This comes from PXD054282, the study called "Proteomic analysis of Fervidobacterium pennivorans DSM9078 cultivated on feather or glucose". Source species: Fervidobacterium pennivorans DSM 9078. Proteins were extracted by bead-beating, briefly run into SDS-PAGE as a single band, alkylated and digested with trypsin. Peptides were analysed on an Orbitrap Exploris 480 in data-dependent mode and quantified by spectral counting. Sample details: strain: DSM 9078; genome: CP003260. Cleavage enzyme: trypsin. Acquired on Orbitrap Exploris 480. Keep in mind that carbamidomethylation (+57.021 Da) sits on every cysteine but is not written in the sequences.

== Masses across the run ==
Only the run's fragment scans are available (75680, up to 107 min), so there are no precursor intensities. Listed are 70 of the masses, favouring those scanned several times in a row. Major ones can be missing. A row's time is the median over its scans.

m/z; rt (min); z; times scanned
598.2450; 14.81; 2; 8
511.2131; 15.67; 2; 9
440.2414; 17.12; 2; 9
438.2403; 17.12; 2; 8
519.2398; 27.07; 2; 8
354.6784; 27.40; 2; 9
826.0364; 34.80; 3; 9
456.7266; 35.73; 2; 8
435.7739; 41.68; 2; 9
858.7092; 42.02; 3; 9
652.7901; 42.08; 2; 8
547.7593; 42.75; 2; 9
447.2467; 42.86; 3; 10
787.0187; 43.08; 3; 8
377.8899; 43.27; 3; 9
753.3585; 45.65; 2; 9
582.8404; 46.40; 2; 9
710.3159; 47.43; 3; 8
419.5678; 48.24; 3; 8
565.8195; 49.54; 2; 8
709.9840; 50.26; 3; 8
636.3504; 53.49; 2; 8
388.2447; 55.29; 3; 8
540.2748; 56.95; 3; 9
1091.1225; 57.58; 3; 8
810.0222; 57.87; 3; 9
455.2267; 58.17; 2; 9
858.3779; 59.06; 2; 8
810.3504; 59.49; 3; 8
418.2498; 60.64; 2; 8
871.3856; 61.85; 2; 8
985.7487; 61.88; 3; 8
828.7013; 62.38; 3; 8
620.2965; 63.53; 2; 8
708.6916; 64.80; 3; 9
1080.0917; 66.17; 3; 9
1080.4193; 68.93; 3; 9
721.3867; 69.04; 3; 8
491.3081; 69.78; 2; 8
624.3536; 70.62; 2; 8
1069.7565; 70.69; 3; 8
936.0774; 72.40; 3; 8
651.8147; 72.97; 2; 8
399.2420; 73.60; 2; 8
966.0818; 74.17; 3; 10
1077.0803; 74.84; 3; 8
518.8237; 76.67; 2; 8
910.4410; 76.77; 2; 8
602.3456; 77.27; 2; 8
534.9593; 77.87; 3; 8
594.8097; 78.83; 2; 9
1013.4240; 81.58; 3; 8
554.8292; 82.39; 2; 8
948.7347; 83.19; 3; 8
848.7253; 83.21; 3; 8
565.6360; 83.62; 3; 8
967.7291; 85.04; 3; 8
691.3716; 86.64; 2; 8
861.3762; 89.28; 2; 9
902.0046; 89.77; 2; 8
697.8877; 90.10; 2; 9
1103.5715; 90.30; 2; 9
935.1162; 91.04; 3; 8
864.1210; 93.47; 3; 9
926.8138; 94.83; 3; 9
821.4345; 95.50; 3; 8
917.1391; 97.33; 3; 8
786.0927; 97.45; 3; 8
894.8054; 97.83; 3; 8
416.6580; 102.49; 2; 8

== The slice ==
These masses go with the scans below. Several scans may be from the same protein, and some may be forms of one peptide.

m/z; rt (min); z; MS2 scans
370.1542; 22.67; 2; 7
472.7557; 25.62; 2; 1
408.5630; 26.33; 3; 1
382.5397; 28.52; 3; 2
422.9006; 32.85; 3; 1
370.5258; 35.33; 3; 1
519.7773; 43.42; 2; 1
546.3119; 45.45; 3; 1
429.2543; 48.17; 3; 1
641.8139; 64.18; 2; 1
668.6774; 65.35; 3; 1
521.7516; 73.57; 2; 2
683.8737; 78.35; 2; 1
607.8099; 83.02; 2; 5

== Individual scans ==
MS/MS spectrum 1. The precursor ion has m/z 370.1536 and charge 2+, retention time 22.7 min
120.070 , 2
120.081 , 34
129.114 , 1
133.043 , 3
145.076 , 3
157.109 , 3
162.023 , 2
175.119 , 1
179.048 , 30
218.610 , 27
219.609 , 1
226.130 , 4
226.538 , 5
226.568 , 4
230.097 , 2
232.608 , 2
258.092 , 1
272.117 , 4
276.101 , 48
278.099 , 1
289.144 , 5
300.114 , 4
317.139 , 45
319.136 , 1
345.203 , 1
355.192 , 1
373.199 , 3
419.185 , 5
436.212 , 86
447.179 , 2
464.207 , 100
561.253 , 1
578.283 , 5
Peak annotations: none
Likeliest peptide: no peptide assigned

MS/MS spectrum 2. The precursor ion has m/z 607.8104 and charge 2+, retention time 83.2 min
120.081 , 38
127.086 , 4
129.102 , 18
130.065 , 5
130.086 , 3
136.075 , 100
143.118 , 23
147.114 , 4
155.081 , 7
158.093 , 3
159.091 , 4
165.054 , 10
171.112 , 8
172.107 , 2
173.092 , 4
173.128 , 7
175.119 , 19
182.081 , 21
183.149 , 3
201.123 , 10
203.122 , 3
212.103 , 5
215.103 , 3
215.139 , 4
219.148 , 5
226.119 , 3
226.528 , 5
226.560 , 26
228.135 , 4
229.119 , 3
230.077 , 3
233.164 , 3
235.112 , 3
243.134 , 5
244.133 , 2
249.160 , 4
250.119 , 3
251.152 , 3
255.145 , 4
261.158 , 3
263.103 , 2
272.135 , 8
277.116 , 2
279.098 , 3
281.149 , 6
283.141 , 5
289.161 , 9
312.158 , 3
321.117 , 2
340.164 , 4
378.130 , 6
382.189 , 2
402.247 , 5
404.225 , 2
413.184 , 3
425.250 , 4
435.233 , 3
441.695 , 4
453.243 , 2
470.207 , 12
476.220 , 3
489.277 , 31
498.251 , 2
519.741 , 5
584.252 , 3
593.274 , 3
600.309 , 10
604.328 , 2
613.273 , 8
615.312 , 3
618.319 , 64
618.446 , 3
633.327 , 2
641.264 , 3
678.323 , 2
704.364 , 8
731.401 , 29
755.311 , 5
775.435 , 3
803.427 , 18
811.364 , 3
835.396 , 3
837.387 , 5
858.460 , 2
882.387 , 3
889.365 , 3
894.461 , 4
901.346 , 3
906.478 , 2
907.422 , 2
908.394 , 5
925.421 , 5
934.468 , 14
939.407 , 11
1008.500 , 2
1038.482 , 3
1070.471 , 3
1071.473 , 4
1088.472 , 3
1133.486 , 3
Peak annotations: none
Likeliest peptide: unassigned

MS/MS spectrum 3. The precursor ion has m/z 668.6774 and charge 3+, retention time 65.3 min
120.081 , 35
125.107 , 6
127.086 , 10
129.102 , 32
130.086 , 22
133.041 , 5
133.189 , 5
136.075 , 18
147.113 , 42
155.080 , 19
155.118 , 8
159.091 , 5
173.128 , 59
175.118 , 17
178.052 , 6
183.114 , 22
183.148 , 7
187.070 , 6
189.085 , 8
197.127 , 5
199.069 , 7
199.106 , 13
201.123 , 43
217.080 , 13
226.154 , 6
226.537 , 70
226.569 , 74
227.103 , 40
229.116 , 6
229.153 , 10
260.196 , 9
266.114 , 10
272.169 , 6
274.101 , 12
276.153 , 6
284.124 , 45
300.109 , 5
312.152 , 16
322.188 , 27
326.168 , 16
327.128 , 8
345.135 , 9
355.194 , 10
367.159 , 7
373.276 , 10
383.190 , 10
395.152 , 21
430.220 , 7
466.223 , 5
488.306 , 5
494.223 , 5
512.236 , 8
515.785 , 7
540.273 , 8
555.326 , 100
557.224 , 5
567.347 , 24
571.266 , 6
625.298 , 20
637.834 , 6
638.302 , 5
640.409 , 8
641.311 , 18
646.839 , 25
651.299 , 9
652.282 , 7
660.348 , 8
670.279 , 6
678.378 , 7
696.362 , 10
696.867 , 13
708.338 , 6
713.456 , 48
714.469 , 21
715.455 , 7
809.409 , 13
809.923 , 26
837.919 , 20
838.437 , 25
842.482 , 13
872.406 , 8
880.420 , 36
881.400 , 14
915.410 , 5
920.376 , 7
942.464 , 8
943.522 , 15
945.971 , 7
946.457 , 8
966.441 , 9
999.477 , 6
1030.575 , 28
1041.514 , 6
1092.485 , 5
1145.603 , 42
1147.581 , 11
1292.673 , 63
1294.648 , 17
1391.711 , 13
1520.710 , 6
Peak annotations:
120.08 → immonium F
129.10 → y1-H2O
130.09 → y1-NH3
147.11 → y1
173.13 → a2
183.11 → b2-H2O
201.12 → b2
260.20 → y2
266.11 → int EGP-H2O
274.10 → int SEG
284.12 → int EGP
312.15 → b3-H2O
326.17 → int PEV
355.19 → int EPK
373.28 → y3
383.19 → int GPEV
466.22 → b5-H2O
488.31 → y4
515.79 → y9²⁺
567.35 → int PKDLI
637.83 → y11-H2O²⁺
646.84 → y11²⁺
696.36 → y12²⁺
696.87 → y12²⁺ M+1
713.46 → y6
809.41 → y14²⁺
837.92 → y15²⁺
842.48 → y7
945.97 → y17²⁺
1030.58 → y9
1145.60 → y10
1292.67 → y11
Likeliest peptide: LSEGPEVFDSTEPKDLIK
Confidence in the match: almost certain
From: RNA polymerase sigma factor (Ferpe_0098, H9U9R7)

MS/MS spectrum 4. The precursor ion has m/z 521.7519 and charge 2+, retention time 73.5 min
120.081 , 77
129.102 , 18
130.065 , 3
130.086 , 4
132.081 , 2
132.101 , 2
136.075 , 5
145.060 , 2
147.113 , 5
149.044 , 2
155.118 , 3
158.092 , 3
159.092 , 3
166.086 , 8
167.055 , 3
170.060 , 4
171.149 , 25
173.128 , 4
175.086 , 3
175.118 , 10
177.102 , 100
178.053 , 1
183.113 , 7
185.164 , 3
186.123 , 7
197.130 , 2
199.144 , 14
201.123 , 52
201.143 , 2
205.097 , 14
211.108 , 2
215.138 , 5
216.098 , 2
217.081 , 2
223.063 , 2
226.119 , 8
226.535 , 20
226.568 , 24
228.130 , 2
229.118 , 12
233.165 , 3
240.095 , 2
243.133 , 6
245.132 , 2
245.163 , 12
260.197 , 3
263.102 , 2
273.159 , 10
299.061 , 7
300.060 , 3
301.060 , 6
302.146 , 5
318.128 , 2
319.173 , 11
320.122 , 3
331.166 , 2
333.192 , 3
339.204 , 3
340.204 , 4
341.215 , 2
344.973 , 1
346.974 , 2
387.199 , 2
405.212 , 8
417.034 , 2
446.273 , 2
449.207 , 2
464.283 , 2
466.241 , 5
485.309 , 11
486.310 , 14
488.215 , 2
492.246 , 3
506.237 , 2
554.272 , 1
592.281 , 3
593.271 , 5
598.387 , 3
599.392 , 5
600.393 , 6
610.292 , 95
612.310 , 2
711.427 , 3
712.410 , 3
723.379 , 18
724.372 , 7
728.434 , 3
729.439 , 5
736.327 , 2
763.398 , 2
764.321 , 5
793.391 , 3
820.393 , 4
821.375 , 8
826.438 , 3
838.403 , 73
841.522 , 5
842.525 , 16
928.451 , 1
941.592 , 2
Peak annotations: none
Likeliest peptide: unknown

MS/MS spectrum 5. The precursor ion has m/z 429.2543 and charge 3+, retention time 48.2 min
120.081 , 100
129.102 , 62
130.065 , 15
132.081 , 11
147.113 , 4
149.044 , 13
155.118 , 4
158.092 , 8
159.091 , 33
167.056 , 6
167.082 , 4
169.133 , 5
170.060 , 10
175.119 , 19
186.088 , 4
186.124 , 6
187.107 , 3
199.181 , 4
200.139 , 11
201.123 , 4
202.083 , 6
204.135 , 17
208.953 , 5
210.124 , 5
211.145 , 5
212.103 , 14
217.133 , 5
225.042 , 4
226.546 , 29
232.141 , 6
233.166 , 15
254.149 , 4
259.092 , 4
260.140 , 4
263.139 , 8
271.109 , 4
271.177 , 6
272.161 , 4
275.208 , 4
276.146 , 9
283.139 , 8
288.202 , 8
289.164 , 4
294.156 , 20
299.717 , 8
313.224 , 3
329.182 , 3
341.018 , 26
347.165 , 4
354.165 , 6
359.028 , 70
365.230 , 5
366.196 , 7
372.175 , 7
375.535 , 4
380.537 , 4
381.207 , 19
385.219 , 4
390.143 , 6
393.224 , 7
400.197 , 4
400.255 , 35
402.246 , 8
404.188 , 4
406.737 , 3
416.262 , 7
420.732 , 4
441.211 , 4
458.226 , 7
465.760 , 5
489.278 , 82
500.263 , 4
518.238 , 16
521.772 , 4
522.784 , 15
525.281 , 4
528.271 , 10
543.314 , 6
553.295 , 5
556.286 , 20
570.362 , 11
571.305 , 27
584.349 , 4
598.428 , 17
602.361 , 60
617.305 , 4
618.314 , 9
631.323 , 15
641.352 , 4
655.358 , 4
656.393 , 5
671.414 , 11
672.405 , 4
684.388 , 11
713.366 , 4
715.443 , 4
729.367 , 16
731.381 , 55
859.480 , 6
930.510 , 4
Peak annotations:
158.09 → y1-NH3
175.12 → y1
200.14 → b2
271.18 → y2-NH3
288.20 → y2
329.18 → b3
354.17 → int EEL-H2O
372.18 → int EEL
385.22 → y3-NH3
402.25 → y3
458.23 → b4
489.28 → y4
543.31 → a5
553.30 → b5-H2O
571.31 → b5
584.35 → y5-H2O
602.36 → y5
656.39 → a6
684.39 → b6
715.44 → y6
Likeliest peptide: AKEELIISNLR
Confidence in the match: almost certain
From: RNA polymerase sigma factor (Ferpe_0098, H9U9R7)

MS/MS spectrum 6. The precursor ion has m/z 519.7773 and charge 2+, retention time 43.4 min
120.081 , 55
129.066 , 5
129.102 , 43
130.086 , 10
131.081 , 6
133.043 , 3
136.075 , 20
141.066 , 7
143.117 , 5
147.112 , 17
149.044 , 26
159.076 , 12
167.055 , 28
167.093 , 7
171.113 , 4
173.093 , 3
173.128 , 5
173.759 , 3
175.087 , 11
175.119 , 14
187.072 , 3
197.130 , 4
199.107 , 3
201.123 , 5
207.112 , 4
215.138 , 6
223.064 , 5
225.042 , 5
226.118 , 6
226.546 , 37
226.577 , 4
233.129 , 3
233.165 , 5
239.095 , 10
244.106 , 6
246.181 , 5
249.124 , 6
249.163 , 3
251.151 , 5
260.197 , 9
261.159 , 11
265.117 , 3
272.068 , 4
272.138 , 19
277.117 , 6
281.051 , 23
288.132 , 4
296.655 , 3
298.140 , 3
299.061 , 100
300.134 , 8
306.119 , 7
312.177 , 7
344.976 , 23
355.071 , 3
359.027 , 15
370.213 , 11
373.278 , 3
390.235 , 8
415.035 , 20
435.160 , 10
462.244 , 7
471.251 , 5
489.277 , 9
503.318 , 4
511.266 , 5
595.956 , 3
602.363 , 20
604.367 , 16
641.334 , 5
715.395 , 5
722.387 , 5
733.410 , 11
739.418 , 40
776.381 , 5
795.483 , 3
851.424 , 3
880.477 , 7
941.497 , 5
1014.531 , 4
Peak annotations:
120.08 → immonium F
129.10 → y1-H2O
130.09 → y1-NH3
131.08 → a2
141.07 → b2-H2O
147.11 → y1
159.08 → b2
246.18 → y2
288.13 → b3-H2O
390.24 → y4
503.32 → y5
511.27 → p-NH3²⁺
604.37 → y6
715.40 → y7-H2O
733.41 → y7
880.48 → y8
Likeliest peptide: GTFETIGSVK
Confidence in the match: almost certain
From: Phosphatase, C-terminal domain of histone macro H2A1 like protein (Ferpe_0386, H9UAI3)

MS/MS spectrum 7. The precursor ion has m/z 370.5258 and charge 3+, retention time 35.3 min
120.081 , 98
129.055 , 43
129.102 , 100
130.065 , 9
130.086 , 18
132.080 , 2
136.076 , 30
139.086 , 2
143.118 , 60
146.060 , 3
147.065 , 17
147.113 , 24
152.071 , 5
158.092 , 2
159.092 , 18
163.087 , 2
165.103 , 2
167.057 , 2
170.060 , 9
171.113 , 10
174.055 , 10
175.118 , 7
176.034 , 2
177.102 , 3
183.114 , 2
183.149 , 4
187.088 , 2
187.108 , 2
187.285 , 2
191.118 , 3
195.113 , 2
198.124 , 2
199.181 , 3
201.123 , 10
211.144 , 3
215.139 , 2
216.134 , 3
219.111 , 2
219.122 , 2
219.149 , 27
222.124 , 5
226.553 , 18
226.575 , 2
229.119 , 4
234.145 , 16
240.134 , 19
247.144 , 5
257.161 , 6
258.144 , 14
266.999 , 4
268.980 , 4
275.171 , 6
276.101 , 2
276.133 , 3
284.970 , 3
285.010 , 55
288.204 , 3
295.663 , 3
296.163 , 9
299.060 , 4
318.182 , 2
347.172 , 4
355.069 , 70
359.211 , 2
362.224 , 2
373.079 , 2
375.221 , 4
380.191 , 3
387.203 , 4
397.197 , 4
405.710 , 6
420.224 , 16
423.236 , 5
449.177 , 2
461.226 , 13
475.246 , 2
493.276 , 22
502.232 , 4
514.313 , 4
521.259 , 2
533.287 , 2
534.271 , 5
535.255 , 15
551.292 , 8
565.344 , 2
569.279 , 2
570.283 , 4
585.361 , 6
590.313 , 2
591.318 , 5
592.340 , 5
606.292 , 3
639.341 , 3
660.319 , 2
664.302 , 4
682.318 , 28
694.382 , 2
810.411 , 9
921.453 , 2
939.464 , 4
Peak annotations:
120.08 → immonium F
129.10 → y1-H2O
130.09 → y1-NH3
143.12 → a2
147.11 → y1
159.09 → immonium W
171.11 → b2
216.13 → y2-H2O
234.15 → y2
397.20 → y6-NH3²⁺
405.71 → y6²⁺
420.22 → y3
461.23 → y7-H2O²⁺
535.26 → y4
664.30 → y5-H2O
682.32 → y5
810.41 → y6
921.45 → y7-H2O
939.46 → y7
Likeliest peptide: AVEKFDWSK
Confidence in the match: almost certain
From: RNA polymerase sigma factor (Ferpe_0098, H9U9R7)

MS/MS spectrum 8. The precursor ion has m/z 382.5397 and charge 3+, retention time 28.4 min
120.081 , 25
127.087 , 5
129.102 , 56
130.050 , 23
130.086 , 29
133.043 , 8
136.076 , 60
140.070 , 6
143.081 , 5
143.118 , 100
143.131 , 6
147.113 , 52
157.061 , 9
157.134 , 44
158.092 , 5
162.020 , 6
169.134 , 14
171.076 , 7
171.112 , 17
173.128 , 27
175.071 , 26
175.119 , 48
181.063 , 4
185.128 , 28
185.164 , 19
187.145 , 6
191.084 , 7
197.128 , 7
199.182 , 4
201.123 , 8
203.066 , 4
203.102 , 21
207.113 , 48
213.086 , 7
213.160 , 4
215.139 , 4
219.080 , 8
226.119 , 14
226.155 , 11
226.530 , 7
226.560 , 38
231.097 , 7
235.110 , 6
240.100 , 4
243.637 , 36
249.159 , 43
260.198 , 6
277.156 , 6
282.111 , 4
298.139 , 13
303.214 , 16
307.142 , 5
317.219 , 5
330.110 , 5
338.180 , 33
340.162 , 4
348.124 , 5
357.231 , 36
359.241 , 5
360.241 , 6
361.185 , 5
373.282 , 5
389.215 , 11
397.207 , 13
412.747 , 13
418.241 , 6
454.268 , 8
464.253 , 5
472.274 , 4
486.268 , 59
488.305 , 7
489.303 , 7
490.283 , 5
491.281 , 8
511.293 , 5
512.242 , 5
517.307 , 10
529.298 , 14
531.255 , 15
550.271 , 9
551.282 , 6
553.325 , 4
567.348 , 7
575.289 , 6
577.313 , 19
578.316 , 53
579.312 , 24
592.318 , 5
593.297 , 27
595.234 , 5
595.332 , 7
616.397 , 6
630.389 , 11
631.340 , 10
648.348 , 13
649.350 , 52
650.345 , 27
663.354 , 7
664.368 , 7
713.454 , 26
Relative to scan 3, the neutral mass is about 858.41 Da lighter. The peaks in common include that scan's y1, y2, y3, y4 and y6.
Peak annotations:
129.10 → y1-H2O
130.09 → y1-NH3
147.11 → y1
175.07 → a2
187.15 → y3²⁺
203.07 → b2
260.20 → y2
357.23 → y6²⁺
373.28 → y3
412.75 → y7-H2O²⁺
472.27 → y8²⁺
488.31 → y4
616.40 → y5
713.45 → y6
Likeliest peptide: DSTEPKDLIK
Confidence in the match: highly likely
From: RNA polymerase sigma factor (Ferpe_0098, H9U9R7)

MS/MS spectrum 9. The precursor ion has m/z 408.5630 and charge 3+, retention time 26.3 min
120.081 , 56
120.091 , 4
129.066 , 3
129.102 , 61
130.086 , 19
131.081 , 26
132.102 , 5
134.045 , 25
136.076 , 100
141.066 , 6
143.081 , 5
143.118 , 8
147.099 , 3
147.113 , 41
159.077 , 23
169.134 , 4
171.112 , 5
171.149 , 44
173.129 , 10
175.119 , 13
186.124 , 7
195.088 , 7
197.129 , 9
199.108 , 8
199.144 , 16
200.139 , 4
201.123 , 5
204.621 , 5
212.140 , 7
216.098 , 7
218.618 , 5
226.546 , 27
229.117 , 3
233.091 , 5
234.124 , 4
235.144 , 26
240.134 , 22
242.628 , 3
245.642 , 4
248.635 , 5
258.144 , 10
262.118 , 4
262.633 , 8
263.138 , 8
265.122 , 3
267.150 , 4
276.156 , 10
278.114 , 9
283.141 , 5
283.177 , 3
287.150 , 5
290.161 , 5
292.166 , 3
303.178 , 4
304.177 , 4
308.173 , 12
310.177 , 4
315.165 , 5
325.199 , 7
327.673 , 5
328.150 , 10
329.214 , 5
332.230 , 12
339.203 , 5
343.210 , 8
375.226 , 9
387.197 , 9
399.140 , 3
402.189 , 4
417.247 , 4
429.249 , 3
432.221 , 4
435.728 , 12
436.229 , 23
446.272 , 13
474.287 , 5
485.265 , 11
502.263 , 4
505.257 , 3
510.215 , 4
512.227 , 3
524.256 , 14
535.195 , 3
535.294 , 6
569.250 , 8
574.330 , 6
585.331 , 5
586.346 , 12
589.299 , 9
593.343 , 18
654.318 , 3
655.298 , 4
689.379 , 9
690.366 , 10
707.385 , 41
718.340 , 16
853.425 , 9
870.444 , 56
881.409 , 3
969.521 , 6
Peak annotations:
129.10 → y1-H2O
130.09 → y1-NH3
147.11 → y1
195.09 → b2
218.62 → b4²⁺
258.14 → y2-H2O
276.16 → y2
290.16 → b3-H2O
308.17 → b3
375.23 → y3
436.23 → b4
474.29 → y4
535.29 → b5
585.33 → y5-NH3
689.38 → y6
Likeliest peptide: HGIQVSQVVEK
Confidence in the match: highly likely
From: Universal bacterial protein YeaZ (Ferpe_1489, H9UDG5)
Likely co-fragmented peptide: GTVVYNFNGKK, charge 3, m/z 409.56; its peaks: b2 159.08, y3 332.23, y4 446.27, y5 593.34, y6 707.39, y7 870.44, y8 969.52

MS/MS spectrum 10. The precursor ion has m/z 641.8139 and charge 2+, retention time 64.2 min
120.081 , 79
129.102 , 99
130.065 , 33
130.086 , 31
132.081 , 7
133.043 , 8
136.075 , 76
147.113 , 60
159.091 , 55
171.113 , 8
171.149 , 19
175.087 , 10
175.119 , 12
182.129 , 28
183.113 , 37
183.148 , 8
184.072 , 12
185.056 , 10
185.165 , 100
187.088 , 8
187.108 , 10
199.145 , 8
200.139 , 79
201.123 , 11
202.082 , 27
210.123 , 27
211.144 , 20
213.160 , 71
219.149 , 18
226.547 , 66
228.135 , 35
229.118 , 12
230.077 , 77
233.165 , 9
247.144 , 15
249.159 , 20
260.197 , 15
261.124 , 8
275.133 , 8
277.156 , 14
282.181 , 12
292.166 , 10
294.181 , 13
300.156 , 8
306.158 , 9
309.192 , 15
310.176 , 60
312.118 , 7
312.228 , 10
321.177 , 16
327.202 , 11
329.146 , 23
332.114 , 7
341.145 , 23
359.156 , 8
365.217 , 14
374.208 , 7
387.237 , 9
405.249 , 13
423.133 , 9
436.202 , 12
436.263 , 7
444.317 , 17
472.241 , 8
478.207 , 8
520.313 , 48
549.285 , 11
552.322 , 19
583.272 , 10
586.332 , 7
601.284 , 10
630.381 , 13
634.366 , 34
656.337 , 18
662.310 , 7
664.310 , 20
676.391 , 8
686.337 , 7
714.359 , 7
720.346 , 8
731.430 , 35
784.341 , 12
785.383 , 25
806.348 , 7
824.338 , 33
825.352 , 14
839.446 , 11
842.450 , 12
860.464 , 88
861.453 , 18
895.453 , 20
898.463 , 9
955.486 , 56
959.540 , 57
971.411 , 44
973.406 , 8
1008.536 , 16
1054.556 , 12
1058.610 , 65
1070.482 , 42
Peak annotations:
120.08 → immonium F
129.10 → y1-H2O
130.09 → y1-NH3
133.04 → immonium C(cam)
147.11 → y1
185.17 → a2
213.16 → b2
312.23 → b3
321.18 → y3
423.13 → int FCD
436.20 → y4
549.29 → y5
664.31 → y6
824.34 → y7
971.41 → y8
1070.48 → y9
Likeliest peptide: LVVFCDIDSSK
Confidence in the match: highly likely
From: Phosphatase, C-terminal domain of histone macro H2A1 like protein (Ferpe_0386, H9UAI3)

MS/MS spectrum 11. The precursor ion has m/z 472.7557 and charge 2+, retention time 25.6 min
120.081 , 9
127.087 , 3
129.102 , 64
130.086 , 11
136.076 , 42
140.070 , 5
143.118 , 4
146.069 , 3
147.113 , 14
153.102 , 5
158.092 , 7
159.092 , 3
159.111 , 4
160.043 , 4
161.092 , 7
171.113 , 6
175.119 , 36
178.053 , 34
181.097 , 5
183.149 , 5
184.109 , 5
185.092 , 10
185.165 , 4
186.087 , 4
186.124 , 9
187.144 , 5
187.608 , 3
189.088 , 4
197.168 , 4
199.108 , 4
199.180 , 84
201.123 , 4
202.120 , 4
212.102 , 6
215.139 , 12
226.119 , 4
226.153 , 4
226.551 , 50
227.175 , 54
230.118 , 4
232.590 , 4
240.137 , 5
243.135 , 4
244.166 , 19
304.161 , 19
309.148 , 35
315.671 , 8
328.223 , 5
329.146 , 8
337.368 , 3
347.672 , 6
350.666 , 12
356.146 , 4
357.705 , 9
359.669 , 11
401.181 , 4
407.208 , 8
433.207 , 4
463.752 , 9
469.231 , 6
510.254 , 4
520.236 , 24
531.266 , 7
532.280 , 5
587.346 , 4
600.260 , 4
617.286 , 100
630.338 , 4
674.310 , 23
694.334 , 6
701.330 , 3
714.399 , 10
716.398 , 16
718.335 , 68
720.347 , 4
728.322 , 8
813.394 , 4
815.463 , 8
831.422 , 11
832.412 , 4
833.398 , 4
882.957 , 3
Peak annotations:
158.09 → y1-NH3
171.11 → int TP-CO
175.12 → y1
181.10 → int TP-H2O
185.09 → int PS
187.14 → int LT-CO
199.11 → int TP
199.18 → a2
215.14 → int LT
227.18 → b2
304.16 → y2
309.15 → y5²⁺
328.22 → b3
350.67 → y6-H2O²⁺
359.67 → y6²⁺
407.21 → y7-H2O²⁺
433.21 → y3
463.75 → p-H2O²⁺
520.24 → y4
600.26 → y5-NH3
617.29 → y5
718.34 → y6
831.42 → y7
Likeliest peptide: LLTPSEER
Confidence in the match: almost certain
From: RNA polymerase sigma factor (Ferpe_0098, H9U9R7)

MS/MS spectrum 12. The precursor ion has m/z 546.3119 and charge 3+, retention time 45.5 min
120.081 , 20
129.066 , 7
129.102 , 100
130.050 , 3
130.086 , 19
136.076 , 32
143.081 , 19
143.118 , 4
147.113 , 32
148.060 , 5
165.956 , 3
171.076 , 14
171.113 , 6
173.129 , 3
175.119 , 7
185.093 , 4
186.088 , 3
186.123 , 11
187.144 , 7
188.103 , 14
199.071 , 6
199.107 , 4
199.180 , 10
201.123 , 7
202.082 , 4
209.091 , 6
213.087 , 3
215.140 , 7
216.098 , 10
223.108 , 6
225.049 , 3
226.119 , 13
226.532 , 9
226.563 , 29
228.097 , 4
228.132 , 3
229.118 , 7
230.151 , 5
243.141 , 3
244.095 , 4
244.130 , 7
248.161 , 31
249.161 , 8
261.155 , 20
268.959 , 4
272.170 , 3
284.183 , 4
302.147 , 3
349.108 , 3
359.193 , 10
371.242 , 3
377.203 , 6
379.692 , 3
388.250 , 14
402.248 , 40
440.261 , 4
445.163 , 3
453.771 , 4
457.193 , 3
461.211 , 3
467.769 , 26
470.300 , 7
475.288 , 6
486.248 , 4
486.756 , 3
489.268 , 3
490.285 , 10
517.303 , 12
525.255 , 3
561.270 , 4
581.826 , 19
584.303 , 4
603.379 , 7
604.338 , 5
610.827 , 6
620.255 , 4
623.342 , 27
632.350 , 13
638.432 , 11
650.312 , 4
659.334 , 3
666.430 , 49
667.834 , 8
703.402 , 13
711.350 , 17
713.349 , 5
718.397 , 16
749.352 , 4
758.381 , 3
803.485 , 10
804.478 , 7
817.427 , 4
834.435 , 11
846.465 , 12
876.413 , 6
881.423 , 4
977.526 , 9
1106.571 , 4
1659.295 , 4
Peak annotations:
129.10 → y1-H2O
130.09 → y1-NH3
147.11 → y1
186.12 → b3²⁺
187.14 → a2
215.14 → b2
244.13 → y2-NH3
261.16 → y2
284.18 → b5²⁺
371.24 → b3
402.25 → b7²⁺
467.77 → b8²⁺
470.30 → b4
475.29 → y4
486.25 → y8²⁺
517.30 → b9²⁺
581.83 → b10²⁺
584.30 → y10²⁺
604.34 → y5
623.34 → b11-H2O²⁺
632.35 → b11²⁺
638.43 → a6
666.43 → b6
703.40 → y6
803.49 → b7
817.43 → y7-NH3
834.44 → y7
Likeliest peptide: TIRVPVHMVETINK
Confidence in the match: almost certain
From: RNA polymerase sigma factor (Ferpe_0098, H9U9R7)

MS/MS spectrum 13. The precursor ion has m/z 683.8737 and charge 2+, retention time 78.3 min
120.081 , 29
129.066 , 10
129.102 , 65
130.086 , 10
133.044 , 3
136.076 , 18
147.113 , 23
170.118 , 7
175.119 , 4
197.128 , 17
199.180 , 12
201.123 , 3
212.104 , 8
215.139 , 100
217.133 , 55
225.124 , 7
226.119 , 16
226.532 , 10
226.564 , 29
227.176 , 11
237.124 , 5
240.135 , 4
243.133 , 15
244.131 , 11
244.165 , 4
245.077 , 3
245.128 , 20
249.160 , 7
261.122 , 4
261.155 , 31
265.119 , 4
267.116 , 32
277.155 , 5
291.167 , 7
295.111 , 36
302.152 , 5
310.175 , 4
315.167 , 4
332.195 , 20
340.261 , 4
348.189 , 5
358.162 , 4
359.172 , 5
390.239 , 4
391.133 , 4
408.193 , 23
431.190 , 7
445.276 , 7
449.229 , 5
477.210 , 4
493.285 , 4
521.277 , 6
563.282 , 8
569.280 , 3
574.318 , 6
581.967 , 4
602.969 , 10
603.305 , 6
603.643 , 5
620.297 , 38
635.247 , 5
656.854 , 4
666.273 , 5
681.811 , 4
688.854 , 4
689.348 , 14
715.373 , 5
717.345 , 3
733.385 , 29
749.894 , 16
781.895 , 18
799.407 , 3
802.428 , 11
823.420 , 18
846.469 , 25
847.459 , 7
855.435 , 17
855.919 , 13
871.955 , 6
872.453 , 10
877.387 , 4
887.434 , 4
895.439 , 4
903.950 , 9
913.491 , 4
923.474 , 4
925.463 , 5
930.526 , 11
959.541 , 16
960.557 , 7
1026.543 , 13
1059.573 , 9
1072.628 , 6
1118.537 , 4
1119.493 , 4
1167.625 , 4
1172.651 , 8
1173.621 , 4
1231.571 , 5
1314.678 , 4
Peak annotations:
129.10 → y1-H2O
130.09 → y1-NH3
136.08 → immonium Y
147.11 → y1
267.12 → a2
291.17 → y3
295.11 → b2
340.26 → int IIL
348.19 → y4
390.24 → int YII
408.19 → b3
449.23 → y5
493.29 → a4
521.28 → b4
563.28 → y7
620.30 → y8
715.37 → y9-H2O
733.39 → y9
846.47 → y10
959.54 → y11
1072.63 → y12
Likeliest peptide: MYIILIGGGTGSGK
Confidence in the match: almost certain
From: Uridine kinase (Ferpe_0500, H9UAU5)
Likely co-fragmented peptide: EIPFGEGM[Oxidation]LEKLDEIANK, charge 3, m/z 683.68; its peaks: b2 243.13, y2 261.16, y3 332.20, y4 445.28, y5 574.32, y6 689.35, y7 802.43, y8 930.53, y9 1059.57, y10 1172.65

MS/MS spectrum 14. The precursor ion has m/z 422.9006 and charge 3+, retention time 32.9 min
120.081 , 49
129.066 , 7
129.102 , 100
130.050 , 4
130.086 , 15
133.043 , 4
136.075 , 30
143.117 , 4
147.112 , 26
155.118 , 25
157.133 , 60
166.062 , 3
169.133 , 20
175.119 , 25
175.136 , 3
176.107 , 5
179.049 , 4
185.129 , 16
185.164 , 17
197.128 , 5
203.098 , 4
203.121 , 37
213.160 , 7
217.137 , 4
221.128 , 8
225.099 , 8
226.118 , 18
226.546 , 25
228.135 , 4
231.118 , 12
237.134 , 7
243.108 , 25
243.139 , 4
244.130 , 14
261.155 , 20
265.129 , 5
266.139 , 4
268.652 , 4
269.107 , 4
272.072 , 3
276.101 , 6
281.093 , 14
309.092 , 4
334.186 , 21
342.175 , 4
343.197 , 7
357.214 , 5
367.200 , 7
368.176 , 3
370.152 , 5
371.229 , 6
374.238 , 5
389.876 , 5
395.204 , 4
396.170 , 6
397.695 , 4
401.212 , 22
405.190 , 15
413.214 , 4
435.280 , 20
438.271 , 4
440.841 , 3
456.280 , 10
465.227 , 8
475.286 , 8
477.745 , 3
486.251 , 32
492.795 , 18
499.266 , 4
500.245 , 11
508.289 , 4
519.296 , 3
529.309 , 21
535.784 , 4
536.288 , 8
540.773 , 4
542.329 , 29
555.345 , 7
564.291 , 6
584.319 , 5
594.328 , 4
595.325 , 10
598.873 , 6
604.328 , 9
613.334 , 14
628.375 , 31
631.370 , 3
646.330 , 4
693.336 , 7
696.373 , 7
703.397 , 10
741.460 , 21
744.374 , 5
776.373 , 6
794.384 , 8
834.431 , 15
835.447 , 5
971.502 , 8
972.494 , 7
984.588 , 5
Relative to scan 12, this peptide measures about 370.23 Da lighter. Shared peaks include that scan's y1, y2, y4, y5, y6, y7 and y8²⁺.
Peak annotations:
129.10 → y1-H2O
130.09 → y1-NH3
147.11 → y1
169.13 → a2
197.13 → b2
244.13 → y2-NH3
261.16 → y2
343.20 → y6-H2O²⁺
357.21 → y3-NH3
374.24 → y3
389.88 → y10³⁺
475.29 → y4
486.25 → y8²⁺
535.78 → y9²⁺
564.29 → b5
584.32 → y10²⁺
604.33 → y5
703.40 → y6
834.43 → y7
971.50 → y8
Likeliest peptide: VPVHMVETINK
Confidence in the match: almost certain
From: RNA polymerase sigma factor (Ferpe_0098, H9U9R7)
Likely co-fragmented peptide: ALVDKLVKPER, charge 3, m/z 423.26; its peaks: y1 175.12, b2 185.13, y3 401.21, y4 529.31, y5 628.38, y6 741.46

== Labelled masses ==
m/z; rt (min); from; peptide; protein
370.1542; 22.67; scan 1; not assigned; -
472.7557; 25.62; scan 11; LLTPSEER; RNA polymerase sigma factor (H9U9R7)
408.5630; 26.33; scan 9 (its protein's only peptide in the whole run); HGIQVSQVVEK; Universal bacterial protein YeaZ (H9UDG5) (rests on one peptide)
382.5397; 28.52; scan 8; DSTEPKDLIK; RNA polymerase sigma factor (H9U9R7)
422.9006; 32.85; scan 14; VPVHMVETINK; RNA polymerase sigma factor (H9U9R7)
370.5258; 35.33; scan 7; AVEKFDWSK; RNA polymerase sigma factor (H9U9R7)
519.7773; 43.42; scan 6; GTFETIGSVK; Phosphatase, C-terminal domain of histone macro H2A1 like protein (H9UAI3)
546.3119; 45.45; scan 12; TIRVPVHMVETINK; RNA polymerase sigma factor (H9U9R7)
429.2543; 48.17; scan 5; AKEELIISNLR; RNA polymerase sigma factor (H9U9R7)
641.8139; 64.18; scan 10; LVVFCDIDSSK; Phosphatase, C-terminal domain of histone macro H2A1 like protein (H9UAI3)
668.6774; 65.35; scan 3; LSEGPEVFDSTEPKDLIK; RNA polymerase sigma factor (H9U9R7)
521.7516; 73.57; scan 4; not assigned; -
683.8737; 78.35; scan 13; MYIILIGGGTGSGK; Uridine kinase (H9UAU5)
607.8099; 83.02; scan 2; not assigned; -

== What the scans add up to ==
- Scans 3, 5, 7, 8, 11, 12 and 14: 7 peptides of RNA polymerase sigma factor (Ferpe_0098, H9U9R7). These scans cover residues 81-98, 109-116, 129-139, 169-177 and 203-216 of its 371 residues.
- Scans 6 and 10: 2 peptides of Phosphatase, C-terminal domain of histone macro H2A1 like protein (Ferpe_0386, H9UAI3). These scans cover residues 2-11 and 164-174 of its 192 residues.